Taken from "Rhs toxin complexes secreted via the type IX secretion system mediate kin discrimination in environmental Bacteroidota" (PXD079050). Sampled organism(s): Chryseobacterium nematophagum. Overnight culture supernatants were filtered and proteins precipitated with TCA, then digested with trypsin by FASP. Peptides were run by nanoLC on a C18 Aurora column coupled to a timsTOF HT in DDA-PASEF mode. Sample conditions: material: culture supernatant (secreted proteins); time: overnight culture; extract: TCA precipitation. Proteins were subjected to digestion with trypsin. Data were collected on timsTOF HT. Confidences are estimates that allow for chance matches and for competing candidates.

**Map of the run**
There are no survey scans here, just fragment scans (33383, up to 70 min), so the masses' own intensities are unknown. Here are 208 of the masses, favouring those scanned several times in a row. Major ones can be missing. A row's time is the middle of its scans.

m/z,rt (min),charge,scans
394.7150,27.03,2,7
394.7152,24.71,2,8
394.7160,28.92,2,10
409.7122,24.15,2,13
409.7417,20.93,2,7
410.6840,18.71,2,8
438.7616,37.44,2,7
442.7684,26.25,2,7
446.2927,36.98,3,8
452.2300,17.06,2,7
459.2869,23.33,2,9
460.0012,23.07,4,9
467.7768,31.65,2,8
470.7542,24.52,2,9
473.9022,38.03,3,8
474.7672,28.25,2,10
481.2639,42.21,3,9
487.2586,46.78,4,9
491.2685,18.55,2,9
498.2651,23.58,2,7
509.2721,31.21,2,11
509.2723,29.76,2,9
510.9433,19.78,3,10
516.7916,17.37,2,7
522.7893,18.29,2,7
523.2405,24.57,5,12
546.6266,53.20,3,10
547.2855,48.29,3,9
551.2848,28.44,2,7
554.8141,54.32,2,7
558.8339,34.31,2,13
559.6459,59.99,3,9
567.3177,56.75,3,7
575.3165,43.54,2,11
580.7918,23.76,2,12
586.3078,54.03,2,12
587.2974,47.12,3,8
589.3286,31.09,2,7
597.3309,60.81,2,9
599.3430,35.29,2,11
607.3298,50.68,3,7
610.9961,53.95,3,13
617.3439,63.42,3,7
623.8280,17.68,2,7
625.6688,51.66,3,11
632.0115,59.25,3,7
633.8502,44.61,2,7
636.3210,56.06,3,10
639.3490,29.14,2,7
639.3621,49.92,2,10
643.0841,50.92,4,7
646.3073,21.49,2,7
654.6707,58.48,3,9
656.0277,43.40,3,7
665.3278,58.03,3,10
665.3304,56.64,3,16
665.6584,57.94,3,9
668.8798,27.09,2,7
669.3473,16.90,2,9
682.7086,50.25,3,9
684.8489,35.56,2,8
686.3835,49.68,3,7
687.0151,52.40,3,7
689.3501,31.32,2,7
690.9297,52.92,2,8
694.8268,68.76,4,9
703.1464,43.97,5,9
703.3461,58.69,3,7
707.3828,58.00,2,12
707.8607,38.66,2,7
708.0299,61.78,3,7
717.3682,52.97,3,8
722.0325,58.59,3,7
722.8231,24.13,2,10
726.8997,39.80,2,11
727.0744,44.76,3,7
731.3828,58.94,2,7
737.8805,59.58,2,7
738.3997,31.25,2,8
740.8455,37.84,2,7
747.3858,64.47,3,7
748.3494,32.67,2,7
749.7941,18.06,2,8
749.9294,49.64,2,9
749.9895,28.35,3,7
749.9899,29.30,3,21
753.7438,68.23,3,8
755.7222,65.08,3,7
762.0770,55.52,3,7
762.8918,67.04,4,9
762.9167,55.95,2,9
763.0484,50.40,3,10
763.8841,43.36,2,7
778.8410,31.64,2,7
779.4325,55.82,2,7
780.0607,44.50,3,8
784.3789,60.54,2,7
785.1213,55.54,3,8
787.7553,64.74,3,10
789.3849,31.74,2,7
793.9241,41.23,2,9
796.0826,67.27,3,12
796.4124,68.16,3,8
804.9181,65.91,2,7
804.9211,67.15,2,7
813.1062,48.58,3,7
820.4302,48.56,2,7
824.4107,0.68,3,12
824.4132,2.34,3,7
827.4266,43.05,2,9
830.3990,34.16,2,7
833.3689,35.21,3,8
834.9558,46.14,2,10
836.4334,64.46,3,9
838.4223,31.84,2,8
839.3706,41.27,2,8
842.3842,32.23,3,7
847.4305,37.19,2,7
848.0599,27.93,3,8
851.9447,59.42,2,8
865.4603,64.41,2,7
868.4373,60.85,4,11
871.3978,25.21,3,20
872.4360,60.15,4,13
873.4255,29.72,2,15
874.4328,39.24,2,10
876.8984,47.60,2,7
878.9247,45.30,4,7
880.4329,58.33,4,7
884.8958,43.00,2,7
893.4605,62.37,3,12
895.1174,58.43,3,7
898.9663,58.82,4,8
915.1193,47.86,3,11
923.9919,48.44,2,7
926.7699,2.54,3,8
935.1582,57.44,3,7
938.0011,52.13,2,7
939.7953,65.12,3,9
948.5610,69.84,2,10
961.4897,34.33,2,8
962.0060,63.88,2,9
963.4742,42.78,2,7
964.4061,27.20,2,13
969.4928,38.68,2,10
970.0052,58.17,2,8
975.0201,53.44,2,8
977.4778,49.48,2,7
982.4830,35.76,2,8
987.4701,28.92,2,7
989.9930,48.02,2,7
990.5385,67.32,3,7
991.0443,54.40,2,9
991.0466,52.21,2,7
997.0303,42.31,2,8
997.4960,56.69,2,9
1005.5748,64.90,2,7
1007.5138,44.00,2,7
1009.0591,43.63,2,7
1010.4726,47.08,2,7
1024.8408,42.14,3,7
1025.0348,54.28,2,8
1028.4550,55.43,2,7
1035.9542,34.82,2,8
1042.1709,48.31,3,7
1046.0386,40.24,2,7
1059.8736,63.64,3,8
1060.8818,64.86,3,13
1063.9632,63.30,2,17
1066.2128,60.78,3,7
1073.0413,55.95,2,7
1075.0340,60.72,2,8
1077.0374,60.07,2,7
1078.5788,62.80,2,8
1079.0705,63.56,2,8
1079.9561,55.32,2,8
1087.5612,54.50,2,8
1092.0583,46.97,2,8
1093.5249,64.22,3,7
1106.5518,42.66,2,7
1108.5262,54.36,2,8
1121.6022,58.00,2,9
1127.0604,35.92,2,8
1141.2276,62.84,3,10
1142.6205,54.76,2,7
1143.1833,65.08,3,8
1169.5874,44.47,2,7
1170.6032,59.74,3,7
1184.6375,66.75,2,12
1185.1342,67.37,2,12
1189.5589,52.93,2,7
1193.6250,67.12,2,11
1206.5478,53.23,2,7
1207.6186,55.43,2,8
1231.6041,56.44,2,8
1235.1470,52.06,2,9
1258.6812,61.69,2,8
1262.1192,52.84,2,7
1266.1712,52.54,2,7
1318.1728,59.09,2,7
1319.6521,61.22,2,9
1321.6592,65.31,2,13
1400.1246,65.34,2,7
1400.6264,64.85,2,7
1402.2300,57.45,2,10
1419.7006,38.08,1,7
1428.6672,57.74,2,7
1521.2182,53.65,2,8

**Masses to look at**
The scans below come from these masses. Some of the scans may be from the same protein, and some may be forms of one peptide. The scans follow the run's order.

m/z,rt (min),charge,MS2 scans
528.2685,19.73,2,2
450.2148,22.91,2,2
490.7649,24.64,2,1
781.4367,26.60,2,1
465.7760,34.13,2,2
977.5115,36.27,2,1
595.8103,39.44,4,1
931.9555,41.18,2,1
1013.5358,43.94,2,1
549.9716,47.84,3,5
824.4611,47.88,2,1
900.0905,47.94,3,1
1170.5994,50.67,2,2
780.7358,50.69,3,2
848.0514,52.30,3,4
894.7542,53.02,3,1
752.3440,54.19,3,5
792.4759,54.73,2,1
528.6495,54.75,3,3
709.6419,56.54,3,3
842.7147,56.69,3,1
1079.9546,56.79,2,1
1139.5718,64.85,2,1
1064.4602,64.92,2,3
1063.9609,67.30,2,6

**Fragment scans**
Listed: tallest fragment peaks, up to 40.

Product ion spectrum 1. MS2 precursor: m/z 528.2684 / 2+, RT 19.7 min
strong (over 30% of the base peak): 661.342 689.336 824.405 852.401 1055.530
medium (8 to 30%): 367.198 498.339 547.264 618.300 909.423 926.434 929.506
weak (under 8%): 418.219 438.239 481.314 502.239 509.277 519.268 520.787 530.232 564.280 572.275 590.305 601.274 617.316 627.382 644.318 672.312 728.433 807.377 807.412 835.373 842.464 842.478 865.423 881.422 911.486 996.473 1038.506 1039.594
Rank 1: RNFEAAYGK
Confidence: 99%
Protein: Uncharacterized protein (D1632_08645, A0A3M7LDV1)
Fragment assignments:
| m/z | ion |
|---|---|
| 367.198 | y(3) |
| 438.239 | y(4) |
| 509.277 | y(5) |
| 418.219 | b(3) |
| 547.264 | b(4) |
| 618.300 | b(5) |
| 689.336 | b(6) |
| 852.401 | b(7) |
| 909.423 | b(8) |
| 881.422 | y(8)-H2O |
| 530.232 | b(4)-NH3 |
| 601.274 | b(5)-NH3 |
| 672.312 | b(6)-NH3 |
| 835.373 | b(7)-NH3 |
| 519.268 | a(4) |
| 590.305 | a(5) |
| 661.342 | a(6) |
| 824.405 | a(7) |
| 1055.530 | precursor |

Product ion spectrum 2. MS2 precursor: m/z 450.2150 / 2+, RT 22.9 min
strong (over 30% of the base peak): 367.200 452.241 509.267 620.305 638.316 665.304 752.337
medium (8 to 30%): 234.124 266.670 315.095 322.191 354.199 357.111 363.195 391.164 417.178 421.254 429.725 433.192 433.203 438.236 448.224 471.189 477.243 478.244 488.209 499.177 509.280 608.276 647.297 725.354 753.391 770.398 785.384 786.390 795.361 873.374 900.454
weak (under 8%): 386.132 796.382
Against scan 1, the neutral mass is about 156.11 Da lighter. The peaks in common include scan 1's y(3), y(4) and y(5). Moved by the same mass: scan 1's b(4) to 391.164 (b(3) here).
Rank 1: NFEAAYGK
Confidence: 99%
Protein: Uncharacterized protein (D1632_08645, A0A3M7LDV1)
Fragment assignments:
| m/z | ion |
|---|---|
| 367.200 | y(3) |
| 438.236 | y(4) |
| 509.267 | y(5) |
| 638.316 | y(6) |
| 785.384 | y(7) |
| 391.164 | b(3) |
| 620.305 | y(6)-H2O |
| 234.124 | a(2) |

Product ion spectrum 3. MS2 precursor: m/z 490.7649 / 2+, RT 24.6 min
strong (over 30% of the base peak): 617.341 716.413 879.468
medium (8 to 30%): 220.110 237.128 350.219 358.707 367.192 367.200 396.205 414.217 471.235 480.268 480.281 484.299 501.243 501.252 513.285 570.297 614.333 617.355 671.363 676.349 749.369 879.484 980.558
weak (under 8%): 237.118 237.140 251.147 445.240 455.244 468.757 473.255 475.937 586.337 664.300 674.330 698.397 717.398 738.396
Rank 1: TYVHLYGK
Confidence: 99%
Protein: N5-carboxyaminoimidazole ribonucleotide synthase (purK, A0A3M7LAE3)
Fragment assignments:
| m/z | ion |
|---|---|
| 367.200 | y(3) |
| 480.281 | y(4) |
| 617.341 | y(5) |
| 716.413 | y(6) |
| 358.707 | y(6)++ |
| 879.468 | y(7) |
| 501.243 | b(4) |
| 614.333 | b(5) |
| 586.337 | a(5) |
| 350.219 | VHL internal |
| 471.235 | HLYG internal |
| 513.285 | YVHL internal |

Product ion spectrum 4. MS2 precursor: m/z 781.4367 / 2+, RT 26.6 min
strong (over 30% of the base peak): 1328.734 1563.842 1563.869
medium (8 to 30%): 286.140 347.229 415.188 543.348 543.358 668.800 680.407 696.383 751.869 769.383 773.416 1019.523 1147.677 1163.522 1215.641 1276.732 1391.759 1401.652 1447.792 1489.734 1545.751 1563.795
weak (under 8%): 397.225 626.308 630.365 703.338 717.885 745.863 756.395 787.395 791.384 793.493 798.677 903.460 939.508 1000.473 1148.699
Rank 1: IGDEPEKLHPVLSK
Confidence: 99%
Protein: prolyl oligopeptidase (D1632_05780, A0A3M7LAU3)
Fragment assignments:
| m/z | ion |
|---|---|
| 347.229 | y(3) |
| 543.348 | y(5) |
| 680.407 | y(6) |
| 793.493 | y(7) |
| 1147.677 | y(10) |
| 1276.732 | y(11) |
| 1391.759 | y(12) |
| 696.383 | y(12)++ |
| 286.140 | b(3) |
| 415.188 | b(4) |
| 769.383 | b(7) |
| 1019.523 | b(9) |
| 1215.641 | b(11) |
| 1328.734 | b(12) |
| 630.365 | y(11)-NH3++ |

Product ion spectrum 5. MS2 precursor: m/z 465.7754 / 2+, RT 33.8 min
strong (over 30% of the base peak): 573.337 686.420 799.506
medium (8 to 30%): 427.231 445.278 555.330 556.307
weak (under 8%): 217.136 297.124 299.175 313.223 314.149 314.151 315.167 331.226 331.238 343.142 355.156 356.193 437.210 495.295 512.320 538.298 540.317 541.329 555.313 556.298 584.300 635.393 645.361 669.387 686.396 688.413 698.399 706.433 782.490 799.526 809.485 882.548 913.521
Rank 1: MLIQNALK
Confidence: 99%
Protein: N5-carboxyaminoimidazole ribonucleotide synthase (purK, A0A3M7LAE3)
Fragment assignments:
| m/z | ion |
|---|---|
| 331.238 | y(3) |
| 445.278 | y(4) |
| 573.337 | y(5) |
| 686.420 | y(6) |
| 799.506 | y(7) |
| 313.223 | y(3)-H2O |
| 556.307 | y(5)-NH3 |
| 217.136 | a(2) |
| 314.149 | QNA internal |
| 356.193 | IQN internal |
| 427.231 | IQNA internal |

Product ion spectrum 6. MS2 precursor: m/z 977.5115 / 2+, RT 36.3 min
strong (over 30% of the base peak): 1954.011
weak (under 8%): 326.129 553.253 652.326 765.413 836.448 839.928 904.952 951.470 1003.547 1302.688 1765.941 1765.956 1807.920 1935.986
Rank 1: MGHINVLADSREELLEK
Confidence: 90%
Protein: N5-carboxyaminoimidazole ribonucleotide synthase (purK, A0A3M7LAE3)
Fragment assignments:
| m/z | ion |
|---|---|
| 1003.547 | y(8) |
| 1302.688 | y(11) |
| 1765.941 | y(15) |
| 326.129 | b(3) |
| 553.253 | b(5) |
| 652.326 | b(6) |
| 765.413 | b(7) |
| 836.448 | b(8) |
| 951.470 | b(9) |
| 839.928 | b(15)++ |
| 1807.920 | b(16) |
| 1954.011 | precursor |

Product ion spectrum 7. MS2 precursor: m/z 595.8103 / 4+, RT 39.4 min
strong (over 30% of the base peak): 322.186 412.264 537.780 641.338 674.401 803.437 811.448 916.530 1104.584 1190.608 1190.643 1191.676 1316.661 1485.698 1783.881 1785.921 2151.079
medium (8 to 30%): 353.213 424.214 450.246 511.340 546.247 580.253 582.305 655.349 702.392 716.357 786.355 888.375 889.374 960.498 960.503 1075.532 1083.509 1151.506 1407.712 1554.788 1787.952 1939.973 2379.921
Rank 1: TKPNSWKDFISC[+57.0215]IEYVHKK
Confidence: 90%
Protein: prolyl oligopeptidase (D1632_05780, A0A3M7LAU3)
Fragment assignments:
| m/z | ion |
|---|---|
| 412.264 | y(3) |
| 511.340 | y(4) |
| 674.401 | y(5) |
| 803.437 | y(6) |
| 916.530 | y(7) |
| 582.305 | y(9)++ |
| 1939.973 | y(15) |
| 2151.079 | y(17) |
| 450.246 | y(7)-NH3++ |
| 424.214 | b(4)-NH3 |
| 1190.608 | precursor++ |

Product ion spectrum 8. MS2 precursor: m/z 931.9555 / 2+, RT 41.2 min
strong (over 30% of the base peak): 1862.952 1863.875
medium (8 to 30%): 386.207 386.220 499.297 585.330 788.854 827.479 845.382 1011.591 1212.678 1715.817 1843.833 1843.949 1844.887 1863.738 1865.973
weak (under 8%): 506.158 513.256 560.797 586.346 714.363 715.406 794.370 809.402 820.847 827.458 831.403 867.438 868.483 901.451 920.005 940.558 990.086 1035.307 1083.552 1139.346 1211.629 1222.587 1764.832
Rank 1: EQNDYSNAILQSIPNR at M+1
Confidence: 55%
Alternative assignments: EQN[+0.9840]DYSNAILQSIPNR [20%]; EQ[+0.9840]NDYSNAILQSIPNR [15%]
Protein: prolyl oligopeptidase (D1632_05780, A0A3M7LAU3)
Fragment assignments (first sequence):
| m/z | ion |
|---|---|
| 386.220 | y(3) |
| 499.297 | y(4) |
| 827.479 | y(7) |
| 940.558 | y(8) |
| 1011.591 | y(9) |
| 1212.678 | y(11) |
| 1715.817 | y(15)-NH3 |

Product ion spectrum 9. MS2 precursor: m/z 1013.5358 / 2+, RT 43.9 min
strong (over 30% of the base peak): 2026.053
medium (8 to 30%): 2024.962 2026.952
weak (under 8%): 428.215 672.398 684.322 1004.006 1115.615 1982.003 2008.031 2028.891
Rank 1: TPEDLQNIWKEPSVIEK
Confidence: 60%
Protein: N5-carboxyaminoimidazole ribonucleotide synthase (purK, A0A3M7LAE3), if the peptide is right
Fragment assignments:
| m/z | ion |
|---|---|
| 672.398 | y(6) |
| 1115.615 | y(9) |
| 684.322 | b(6) |
| 2026.053 | precursor |

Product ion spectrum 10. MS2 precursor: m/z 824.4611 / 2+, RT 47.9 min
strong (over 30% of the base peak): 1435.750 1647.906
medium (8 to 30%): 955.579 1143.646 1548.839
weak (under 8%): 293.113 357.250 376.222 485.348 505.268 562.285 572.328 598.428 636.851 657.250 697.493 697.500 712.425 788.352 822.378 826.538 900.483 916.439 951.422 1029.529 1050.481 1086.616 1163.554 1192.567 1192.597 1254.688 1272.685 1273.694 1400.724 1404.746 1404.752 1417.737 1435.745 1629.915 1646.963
Rank 1: VLYEGMEEVLKLPK
Confidence: 99%
Protein: N5-carboxyaminoimidazole ribonucleotide synthase (purK, A0A3M7LAE3)
Fragment assignments:
| m/z | ion |
|---|---|
| 357.250 | y(3) |
| 485.348 | y(4) |
| 598.428 | y(5) |
| 697.500 | y(6) |
| 826.538 | y(7) |
| 955.579 | y(8) |
| 1086.616 | y(9) |
| 1143.646 | y(10) |
| 572.328 | y(10)++ |
| 1272.685 | y(11) |
| 636.851 | y(11)++ |
| 1435.750 | y(12) |
| 1548.839 | y(13) |
| 376.222 | b(3) |
| 505.268 | b(4) |
| 562.285 | b(5) |
| 822.378 | b(7) |
| 951.422 | b(8) |
| 1050.481 | b(9) |
| 1163.554 | b(10) |
| 1404.746 | b(12) |
| 1254.688 | y(11)-H2O |
| 1417.737 | y(12)-H2O |
| 1647.906 | precursor |
| 293.113 | YE internal |
| 1273.694 | y(11) isotope |

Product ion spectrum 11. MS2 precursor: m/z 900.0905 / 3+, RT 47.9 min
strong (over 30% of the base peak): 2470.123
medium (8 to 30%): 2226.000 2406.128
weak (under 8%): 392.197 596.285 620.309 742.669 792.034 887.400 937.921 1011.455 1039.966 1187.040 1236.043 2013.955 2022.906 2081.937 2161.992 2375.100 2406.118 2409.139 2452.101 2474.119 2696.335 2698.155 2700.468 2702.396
Rank 1: DIPFFGFTDEQM[+15.9949]EEYM[+15.9949]KLNRR
Confidence: 90%
Protein: Uncharacterized protein (D1632_08645, A0A3M7LDV1)
Fragment assignments:
| m/z | ion |
|---|---|
| 887.400 | y(13)++ |
| 937.921 | y(14)++ |
| 1011.455 | y(15)++ |
| 1039.966 | y(16)++ |
| 2226.000 | y(17) |
| 1187.040 | y(18)++ |
| 2470.123 | y(19) |
| 620.309 | b(5) |
| 2161.992 | y(17)-CH4SO |
| 2406.118 | y(19)-CH4SO |
| 2452.101 | y(19)-H2O |
| 392.197 | PFF internal |
| 596.285 | PFFGF internal |

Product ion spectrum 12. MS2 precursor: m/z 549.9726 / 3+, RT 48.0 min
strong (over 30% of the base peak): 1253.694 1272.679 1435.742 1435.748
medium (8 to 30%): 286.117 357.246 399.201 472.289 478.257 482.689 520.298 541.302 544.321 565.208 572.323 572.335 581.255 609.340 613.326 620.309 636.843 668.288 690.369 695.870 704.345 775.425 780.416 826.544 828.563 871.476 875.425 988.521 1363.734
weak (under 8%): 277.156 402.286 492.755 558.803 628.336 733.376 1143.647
Same neutral mass as scan 10, at another charge and at about the same time. Recurring here: scan 10's y(3), y(7), y(10), y(10)++, y(11), y(11)++ and y(12).
Rank 1: VLYEGMEEVLKLPK
Confidence: 90%
Protein: N5-carboxyaminoimidazole ribonucleotide synthase (purK, A0A3M7LAE3)
Fragment assignments:
| m/z | ion |
|---|---|
| 357.246 | y(3) |
| 826.544 | y(7) |
| 1143.647 | y(10) |
| 572.323 | y(10)++ |
| 1272.679 | y(11) |
| 636.843 | y(11)++ |
| 1435.748 | y(12) |
| 628.336 | y(11)-NH3++ |

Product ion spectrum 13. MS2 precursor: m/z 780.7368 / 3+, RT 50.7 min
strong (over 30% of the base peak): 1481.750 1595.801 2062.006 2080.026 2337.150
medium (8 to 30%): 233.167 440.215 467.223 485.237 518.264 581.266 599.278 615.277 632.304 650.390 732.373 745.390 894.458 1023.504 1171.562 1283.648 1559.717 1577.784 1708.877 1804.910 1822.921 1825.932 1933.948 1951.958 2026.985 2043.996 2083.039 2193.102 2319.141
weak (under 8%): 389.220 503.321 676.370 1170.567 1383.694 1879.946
Rank 1: FIQENINPTIEFDEFKDIK
Confidence: 99%
Protein: prolyl oligopeptidase (D1632_05780, A0A3M7LAU3)
Fragment assignments:
| m/z | ion |
|---|---|
| 503.321 | y(4) |
| 650.390 | y(5) |
| 894.458 | y(7) |
| 1170.567 | y(9) |
| 1283.648 | y(10) |
| 1481.750 | y(12) |
| 1595.801 | y(13) |
| 1708.877 | y(14) |
| 1822.921 | y(15) |
| 1951.958 | y(16) |
| 2080.026 | y(17) |
| 2193.102 | y(18) |
| 389.220 | b(3) |
| 518.264 | b(4) |
| 632.304 | b(5) |
| 745.390 | b(6) |
| 1023.504 | y(8)-H2O |
| 732.373 | y(12)-H2O++ |
| 1577.784 | y(13)-H2O |
| 1804.910 | y(15)-H2O |
| 1933.948 | y(16)-H2O |
| 2062.006 | y(17)-H2O |
| 615.277 | b(5)-NH3 |
| 233.167 | a(2) |
| 485.237 | IQEN internal |

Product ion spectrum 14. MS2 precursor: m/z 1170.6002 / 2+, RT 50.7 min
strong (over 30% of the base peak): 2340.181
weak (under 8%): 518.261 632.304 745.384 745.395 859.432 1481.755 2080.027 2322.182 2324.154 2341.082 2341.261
The same neutral mass as scan 13, in a different charge state and at about the same time. The peaks in common include scan 13's b(4), b(5), b(6), y(12) and y(17).
Rank 1: FIQENINPTIEFDEFKDIK
Confidence: 90%
Protein: prolyl oligopeptidase (D1632_05780, A0A3M7LAU3)
Fragment assignments:
| m/z | ion |
|---|---|
| 1481.755 | y(12) |
| 2080.027 | y(17) |
| 518.261 | b(4) |
| 632.304 | b(5) |
| 745.384 | b(6) |
| 859.432 | b(7) |
| 2340.181 | precursor |

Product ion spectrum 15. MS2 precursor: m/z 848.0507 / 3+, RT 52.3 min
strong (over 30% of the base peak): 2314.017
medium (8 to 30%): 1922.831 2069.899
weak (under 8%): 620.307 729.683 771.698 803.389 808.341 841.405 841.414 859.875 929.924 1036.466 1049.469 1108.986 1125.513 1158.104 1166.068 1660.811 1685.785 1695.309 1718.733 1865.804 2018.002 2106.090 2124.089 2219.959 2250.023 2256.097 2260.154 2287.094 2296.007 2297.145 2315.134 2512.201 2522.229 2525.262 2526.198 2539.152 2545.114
Relative to scan 11, the neutral mass is about 156.12 Da lighter. Recurring here: scan 11's b(5). Moved by the same mass, divided by the ion's charge: scan 11's y(14)++ to 859.875 (y(13)++ here), y(17) to 2069.899 (y(16) here), y(18)++ to 1108.986 (y(17)++ here), y(19) to 2314.017 (y(18) here).
Rank 1: DIPFFGFTDEQM[+15.9949]EEYM[+15.9949]KLNR
Confidence: 90%
Protein: Uncharacterized protein (D1632_08645, A0A3M7LDV1)
Fragment assignments:
| m/z | ion |
|---|---|
| 1718.733 | y(13) |
| 859.875 | y(13)++ |
| 1865.804 | y(14) |
| 1922.831 | y(15) |
| 2069.899 | y(16) |
| 1108.986 | y(17)++ |
| 2314.017 | y(18) |
| 620.307 | b(5) |
| 2250.023 | y(18)-CH4SO |
| 2296.007 | y(18)-H2O |

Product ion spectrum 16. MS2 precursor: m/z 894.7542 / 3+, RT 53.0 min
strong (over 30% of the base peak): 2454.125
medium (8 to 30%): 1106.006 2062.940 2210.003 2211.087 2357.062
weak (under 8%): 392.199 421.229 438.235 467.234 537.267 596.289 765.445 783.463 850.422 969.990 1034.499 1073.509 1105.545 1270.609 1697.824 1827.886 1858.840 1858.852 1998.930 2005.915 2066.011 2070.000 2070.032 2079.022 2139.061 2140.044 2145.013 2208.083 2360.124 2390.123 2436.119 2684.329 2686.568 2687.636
Rank 1: DIPFFGFTDEQM[+15.9949]EEYMKLNRR
Confidence: 45%
Alternative assignments: DIPFFGFTDEQMEEYM[+15.9949]KLNRR [45%]
Protein: Uncharacterized protein (D1632_08645, A0A3M7LDV1)
Fragment assignments (first sequence):
| m/z | ion |
|---|---|
| 1858.840 | y(14) |
| 2005.915 | y(15) |
| 2062.940 | y(16) |
| 2210.003 | y(17) |
| 2357.062 | y(18) |
| 2454.125 | y(19) |
| 1998.930 | y(16)-CH4SO |
| 2390.123 | y(19)-CH4SO |
| 2436.119 | y(19)-H2O |
| 392.199 | PFF internal |
| 596.289 | PFFGF internal |

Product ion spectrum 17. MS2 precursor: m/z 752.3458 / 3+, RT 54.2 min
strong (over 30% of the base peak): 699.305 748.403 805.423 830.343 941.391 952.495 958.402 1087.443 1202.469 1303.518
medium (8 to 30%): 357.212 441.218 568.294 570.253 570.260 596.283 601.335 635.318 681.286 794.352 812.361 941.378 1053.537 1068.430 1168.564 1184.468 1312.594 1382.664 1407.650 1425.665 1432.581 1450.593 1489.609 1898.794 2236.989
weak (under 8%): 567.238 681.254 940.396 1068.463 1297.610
Rank 1: KDIPFFGFTDEQMEEYMK
Confidence: 99%
Protein: Uncharacterized protein (D1632_08645, A0A3M7LDV1)
Fragment assignments:
| m/z | ion |
|---|---|
| 441.218 | y(3) |
| 570.260 | y(4) |
| 699.305 | y(5) |
| 830.343 | y(6) |
| 958.402 | y(7) |
| 1087.443 | y(8) |
| 1202.469 | y(9) |
| 1303.518 | y(10) |
| 1450.593 | y(11) |
| 1898.794 | y(15) |
| 357.212 | b(3) |
| 601.335 | b(5) |
| 748.403 | b(6) |
| 805.423 | b(7) |
| 952.495 | b(8) |
| 1053.537 | b(9) |
| 1168.564 | b(10) |
| 1297.610 | b(11) |
| 1425.665 | b(12) |
| 681.286 | y(5)-H2O |
| 940.396 | y(7)-H2O |
| 941.378 | y(7)-NH3 |
| 1184.468 | y(9)-H2O |
| 1432.581 | y(11)-H2O |
| 1489.609 | y(12)-H2O |
| 941.391 | y(15)-NH3++ |
| 1407.650 | b(12)-H2O |
| 596.283 | PFFGF internal |

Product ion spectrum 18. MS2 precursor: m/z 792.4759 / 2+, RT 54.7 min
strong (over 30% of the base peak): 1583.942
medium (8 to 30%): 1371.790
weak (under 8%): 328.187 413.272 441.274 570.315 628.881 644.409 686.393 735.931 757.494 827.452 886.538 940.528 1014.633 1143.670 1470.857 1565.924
Rank 1: LVDIEKELSVIVAR
Confidence: 99%
Protein: N5-carboxyaminoimidazole ribonucleotide synthase (purK, A0A3M7LAE3)
Fragment assignments:
| m/z | ion |
|---|---|
| 644.409 | y(6) |
| 757.494 | y(7) |
| 886.538 | y(8) |
| 1014.633 | y(9) |
| 1143.670 | y(10) |
| 628.881 | y(11)++ |
| 1371.790 | y(12) |
| 686.393 | y(12)++ |
| 1470.857 | y(13) |
| 735.931 | y(13)++ |
| 328.187 | b(3) |
| 441.274 | b(4) |
| 570.315 | b(5) |
| 827.452 | b(7) |
| 940.528 | b(8) |
| 1583.942 | precursor |

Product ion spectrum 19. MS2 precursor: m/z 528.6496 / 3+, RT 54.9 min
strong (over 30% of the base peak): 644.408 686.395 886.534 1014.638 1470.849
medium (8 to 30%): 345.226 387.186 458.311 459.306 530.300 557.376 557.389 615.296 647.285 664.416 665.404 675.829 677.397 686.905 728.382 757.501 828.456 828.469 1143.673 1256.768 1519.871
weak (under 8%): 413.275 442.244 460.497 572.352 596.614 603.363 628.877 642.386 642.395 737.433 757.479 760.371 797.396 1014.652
Same neutral mass as scan 18, in a different charge state and at about the same time. Shared peaks include that scan's y(6), y(7), y(8), y(9), y(10), y(11)++, y(12)++ and y(13).
Rank 1: LVDIEKELSVIVAR
Confidence: 99%
Protein: N5-carboxyaminoimidazole ribonucleotide synthase (purK, A0A3M7LAE3)
Fragment assignments:
| m/z | ion |
|---|---|
| 345.226 | y(3) |
| 458.311 | y(4) |
| 557.376 | y(5) |
| 644.408 | y(6) |
| 757.501 | y(7) |
| 886.534 | y(8) |
| 1014.638 | y(9) |
| 1143.673 | y(10) |
| 1256.768 | y(11) |
| 628.877 | y(11)++ |
| 686.395 | y(12)++ |
| 1470.849 | y(13) |
| 677.397 | y(12)-H2O++ |
| 387.186 | EKE internal |
| 413.275 | LSVI internal |

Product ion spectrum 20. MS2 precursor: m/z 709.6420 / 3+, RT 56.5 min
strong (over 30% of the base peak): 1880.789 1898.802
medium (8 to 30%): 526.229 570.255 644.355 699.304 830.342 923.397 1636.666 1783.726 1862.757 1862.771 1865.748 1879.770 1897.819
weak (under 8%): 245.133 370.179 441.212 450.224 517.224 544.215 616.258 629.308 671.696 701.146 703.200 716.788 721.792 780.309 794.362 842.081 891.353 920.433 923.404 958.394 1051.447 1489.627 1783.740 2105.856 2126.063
Relative to scan 17, this peptide measures about 128.11 Da lighter. The peaks in common include scan 17's y(3), y(4), y(5), y(6), y(7) and y(15).
Rank 1: DIPFFGFTDEQMEEYMK
Confidence: 90%
Protein: Uncharacterized protein (D1632_08645, A0A3M7LDV1)
Fragment assignments:
| m/z | ion |
|---|---|
| 441.212 | y(3) |
| 570.255 | y(4) |
| 699.304 | y(5) |
| 830.342 | y(6) |
| 958.394 | y(7) |
| 544.215 | y(8)++ |
| 1898.802 | y(15) |
| 716.788 | y(11)-H2O++ |
| 1636.666 | y(13)-H2O |
| 1783.740 | y(14)-H2O |
| 1880.789 | y(15)-H2O |

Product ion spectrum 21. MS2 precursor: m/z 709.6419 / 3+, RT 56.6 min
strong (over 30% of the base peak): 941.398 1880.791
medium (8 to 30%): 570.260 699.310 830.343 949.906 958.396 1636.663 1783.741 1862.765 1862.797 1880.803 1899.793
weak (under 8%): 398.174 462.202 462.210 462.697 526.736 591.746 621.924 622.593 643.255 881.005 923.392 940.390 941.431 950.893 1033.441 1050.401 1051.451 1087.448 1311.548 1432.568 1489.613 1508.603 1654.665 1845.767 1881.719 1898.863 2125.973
Same precursor as scan 20 and at about the same time. Recurring here: that scan's y(4), y(5), y(6) and y(7).
Rank 1: DIPFFGFTDEQMEEYMK
Confidence: 90%
Protein: Uncharacterized protein (D1632_08645, A0A3M7LDV1)
Fragment assignments:
| m/z | ion |
|---|---|
| 570.260 | y(4) |
| 699.310 | y(5) |
| 830.343 | y(6) |
| 958.396 | y(7) |
| 1087.448 | y(8) |
| 1654.665 | y(13) |
| 949.906 | y(15)++ |
| 940.390 | y(7)-H2O |
| 643.255 | y(10)-H2O++ |
| 1432.568 | y(11)-H2O |
| 1489.613 | y(12)-H2O |
| 1636.663 | y(13)-H2O |
| 1783.741 | y(14)-H2O |
| 1880.791 | y(15)-H2O |
| 941.398 | y(15)-NH3++ |

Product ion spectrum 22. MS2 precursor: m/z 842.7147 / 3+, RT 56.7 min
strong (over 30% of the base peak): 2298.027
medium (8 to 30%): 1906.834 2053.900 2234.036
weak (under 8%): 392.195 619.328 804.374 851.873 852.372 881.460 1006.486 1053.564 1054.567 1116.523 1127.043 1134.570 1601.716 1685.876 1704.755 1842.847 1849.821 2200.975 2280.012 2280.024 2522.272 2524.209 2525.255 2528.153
Rank 1: DIPFFGFTDEQM[+15.9949]EEYMKLNR
Confidence: 45%
Alternative assignments: DIPFFGFTDEQMEEYM[+15.9949]KLNR [45%]
Protein: Uncharacterized protein (D1632_08645, A0A3M7LDV1)
Fragment assignments (first sequence):
| m/z | ion |
|---|---|
| 1601.716 | y(12) |
| 851.873 | y(13)++ |
| 1849.821 | y(14) |
| 1906.834 | y(15) |
| 2053.900 | y(16) |
| 2200.975 | y(17) |
| 2298.027 | y(18) |
| 804.374 | y(19)+++ |
| 1842.847 | y(15)-CH4SO |
| 2234.036 | y(18)-CH4SO |
| 2280.012 | y(18)-H2O |
| 852.372 | y(13)++ isotope |

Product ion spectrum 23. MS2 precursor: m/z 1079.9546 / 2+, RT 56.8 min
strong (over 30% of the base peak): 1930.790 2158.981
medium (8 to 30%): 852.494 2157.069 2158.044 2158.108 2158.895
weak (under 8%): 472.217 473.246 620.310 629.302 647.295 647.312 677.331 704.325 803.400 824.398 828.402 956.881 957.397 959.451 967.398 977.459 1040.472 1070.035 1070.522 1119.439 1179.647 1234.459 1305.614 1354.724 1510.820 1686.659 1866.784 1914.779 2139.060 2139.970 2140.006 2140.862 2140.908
Against scan 15, the neutral mass is about 383.24 Da lighter. Shared peaks include scan 15's b(5). Moved by the same mass: that scan's y(16) to 1686.659 (y(13) here), y(18) to 1930.790 (y(15) here).
Rank 1: DIPFFGFTDEQM[+15.9949]EEYM[+15.9949]K
Confidence: 90%
Protein: Uncharacterized protein (D1632_08645, A0A3M7LDV1)
Fragment assignments:
| m/z | ion |
|---|---|
| 1119.439 | y(8) |
| 1234.459 | y(9) |
| 1686.659 | y(13) |
| 1930.790 | y(15) |
| 473.246 | b(4) |
| 620.310 | b(5) |
| 677.331 | b(6) |
| 824.398 | b(7) |
| 1040.472 | b(9) |
| 1866.784 | y(15)-CH4SO |
| 956.881 | y(15)-H2O++ |
| 957.397 | y(15)-NH3++ |
| 2158.895 | precursor |
Another precursor seems to contribute: STLDVMGVSSPMVPDGVLVPR [z=2] - b(6) 647.312, b(7) 704.325, b(8) 803.400, y(8) 852.494, b(10) 977.459

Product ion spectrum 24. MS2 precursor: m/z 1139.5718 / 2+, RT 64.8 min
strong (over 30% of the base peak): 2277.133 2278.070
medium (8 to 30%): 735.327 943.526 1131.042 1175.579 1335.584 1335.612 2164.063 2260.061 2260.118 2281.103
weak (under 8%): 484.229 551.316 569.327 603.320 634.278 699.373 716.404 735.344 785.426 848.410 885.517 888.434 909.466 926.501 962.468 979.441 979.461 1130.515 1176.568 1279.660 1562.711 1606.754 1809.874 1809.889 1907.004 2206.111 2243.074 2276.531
Rank 1: LNLLDFNIC[+57.0215]PVMITDDTQR
Confidence: 90%
Protein: N5-carboxyaminoimidazole ribonucleotide synthase (purK, A0A3M7LAE3)
Fragment assignments:
| m/z | ion |
|---|---|
| 634.278 | y(5) |
| 735.327 | y(6) |
| 848.410 | y(7) |
| 979.461 | y(8) |
| 1175.579 | y(10) |
| 1335.612 | y(11) |
| 1562.711 | y(13) |
| 569.327 | b(5) |
| 716.404 | b(6) |
| 943.526 | b(8) |
| 551.316 | b(5)-H2O |
| 699.373 | b(6)-NH3 |
| 926.501 | b(8)-NH3 |
| 1131.042 | precursor-NH3++ |

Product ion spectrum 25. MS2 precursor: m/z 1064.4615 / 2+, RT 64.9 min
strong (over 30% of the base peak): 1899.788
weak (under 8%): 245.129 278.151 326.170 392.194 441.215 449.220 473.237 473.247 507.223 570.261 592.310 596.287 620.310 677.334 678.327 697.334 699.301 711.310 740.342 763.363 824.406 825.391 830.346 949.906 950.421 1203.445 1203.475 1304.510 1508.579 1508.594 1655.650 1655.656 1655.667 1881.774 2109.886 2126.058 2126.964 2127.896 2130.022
Relative to scan 20, this peptide measures about 1.00 Da heavier. The peaks in common include scan 20's y(3), y(4), y(5) and y(6). Shifted by that mass: scan 20's y(15) to 1899.788.
Rank 1: DIPFFGFTDEQ[+0.9840]MEEYMK
Confidence: 95%
Protein: Uncharacterized protein (D1632_08645, A0A3M7LDV1)
Fragment assignments:
| m/z | ion |
|---|---|
| 278.151 | y(2) |
| 441.215 | y(3) |
| 570.261 | y(4) |
| 699.301 | y(5) |
| 830.346 | y(6) |
| 1203.445 | y(9) |
| 1304.510 | y(10) |
| 1508.594 | y(12) |
| 1655.656 | y(13) |
| 1899.788 | y(15) |
| 326.170 | b(3) |
| 473.237 | b(4) |
| 620.310 | b(5) |
| 677.334 | b(6) |
| 824.406 | b(7) |
| 1881.774 | y(15)-H2O |
| 592.310 | a(5) |
| 2127.896 | precursor |
| 245.129 | PF internal |
| 449.220 | PFFG internal |
| 596.287 | PFFGF internal |
| 697.334 | PFFGFT internal |

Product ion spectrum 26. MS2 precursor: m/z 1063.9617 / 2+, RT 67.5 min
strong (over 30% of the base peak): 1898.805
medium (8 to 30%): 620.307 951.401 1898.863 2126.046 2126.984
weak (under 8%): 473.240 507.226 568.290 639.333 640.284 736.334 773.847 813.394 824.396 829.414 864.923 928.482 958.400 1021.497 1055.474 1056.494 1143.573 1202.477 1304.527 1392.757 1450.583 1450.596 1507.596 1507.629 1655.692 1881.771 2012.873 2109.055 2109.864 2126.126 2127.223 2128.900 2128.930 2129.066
Compared with scan 25, the neutral mass is about 1.00 Da lighter. Recurring here: scan 25's b(4), b(5) and b(7). Shifted by that mass: that scan's y(12) to 1507.596, y(15) to 1898.805.
Rank 1: DIPFFGFTDEQMEEYMK
Confidence: 90%
Protein: Uncharacterized protein (D1632_08645, A0A3M7LDV1)
Fragment assignments:
| m/z | ion |
|---|---|
| 958.400 | y(7) |
| 1202.477 | y(9) |
| 1450.583 | y(11) |
| 1507.596 | y(12) |
| 1898.805 | y(15) |
| 473.240 | b(4) |
| 620.307 | b(5) |
| 824.396 | b(7) |
| 1881.771 | y(15)-NH3 |

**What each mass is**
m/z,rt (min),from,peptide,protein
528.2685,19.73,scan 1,RNFEAAYGK,Uncharacterized protein (A0A3M7LDV1)
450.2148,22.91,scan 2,NFEAAYGK,Uncharacterized protein (A0A3M7LDV1)
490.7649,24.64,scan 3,TYVHLYGK,purK
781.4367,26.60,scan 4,IGDEPEKLHPVLSK,prolyl oligopeptidase (A0A3M7LAU3)
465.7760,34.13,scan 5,MLIQNALK,purK
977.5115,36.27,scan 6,MGHINVLADSREELLEK,purK
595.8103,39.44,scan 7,TKPNSWKDFISC[+57.0215]IEYVHKK,prolyl oligopeptidase (A0A3M7LAU3)
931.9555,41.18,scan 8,EQNDYSNAILQSIPNR at M+1 (modification uncertain),prolyl oligopeptidase (A0A3M7LAU3)
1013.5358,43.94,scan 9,TPEDLQNIWKEPSVIEK (uncertain),"purK, if the peptide is right"
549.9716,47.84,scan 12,VLYEGMEEVLKLPK,purK
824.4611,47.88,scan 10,VLYEGMEEVLKLPK,purK
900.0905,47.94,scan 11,DIPFFGFTDEQM[+15.9949]EEYM[+15.9949]KLNRR,Uncharacterized protein (A0A3M7LDV1)
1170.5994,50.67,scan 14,FIQENINPTIEFDEFKDIK,prolyl oligopeptidase (A0A3M7LAU3)
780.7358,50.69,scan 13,FIQENINPTIEFDEFKDIK,prolyl oligopeptidase (A0A3M7LAU3)
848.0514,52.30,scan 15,DIPFFGFTDEQM[+15.9949]EEYM[+15.9949]KLNR,Uncharacterized protein (A0A3M7LDV1)
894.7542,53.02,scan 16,DIPFFGFTDEQM[+15.9949]EEYMKLNRR (site uncertain),Uncharacterized protein (A0A3M7LDV1)
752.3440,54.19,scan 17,KDIPFFGFTDEQMEEYMK,Uncharacterized protein (A0A3M7LDV1)
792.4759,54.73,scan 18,LVDIEKELSVIVAR,purK
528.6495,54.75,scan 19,LVDIEKELSVIVAR,purK
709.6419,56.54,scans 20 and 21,DIPFFGFTDEQMEEYMK,Uncharacterized protein (A0A3M7LDV1)
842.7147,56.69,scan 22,DIPFFGFTDEQM[+15.9949]EEYMKLNR (site uncertain),Uncharacterized protein (A0A3M7LDV1)
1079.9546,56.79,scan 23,DIPFFGFTDEQM[+15.9949]EEYM[+15.9949]K,Uncharacterized protein (A0A3M7LDV1)
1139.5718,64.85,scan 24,LNLLDFNIC[+57.0215]PVMITDDTQR,purK
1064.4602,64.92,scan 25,DIPFFGFTDEQ[+0.9840]MEEYMK,Uncharacterized protein (A0A3M7LDV1)
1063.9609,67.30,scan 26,DIPFFGFTDEQMEEYMK,Uncharacterized protein (A0A3M7LDV1)

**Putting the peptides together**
- Scans 1, 2, 11, 15, 16, 17, 20, 21, 22, 23, 25 and 26: 6 peptides of Uncharacterized protein (D1632_08645, A0A3M7LDV1). These scans cover residues 48-77 of its 77 residues.
- Scans 3, 5, 6, 10, 12, 18, 19 and 24: 6 peptides of N5-carboxyaminoimidazole ribonucleotide synthase (purK, A0A3M7LAE3). These scans cover residues 14-21, 168-181, 201-219, 311-332 and 341-357 of its 371 residues. Scan 9 may belong here too.
- Scans 4, 7, 8, 13 and 14: 4 peptides of prolyl oligopeptidase (D1632_05780, A0A3M7LAU3). These scans cover residues 57-72, 230-243, 434-452 and 537-555 of its 724 residues.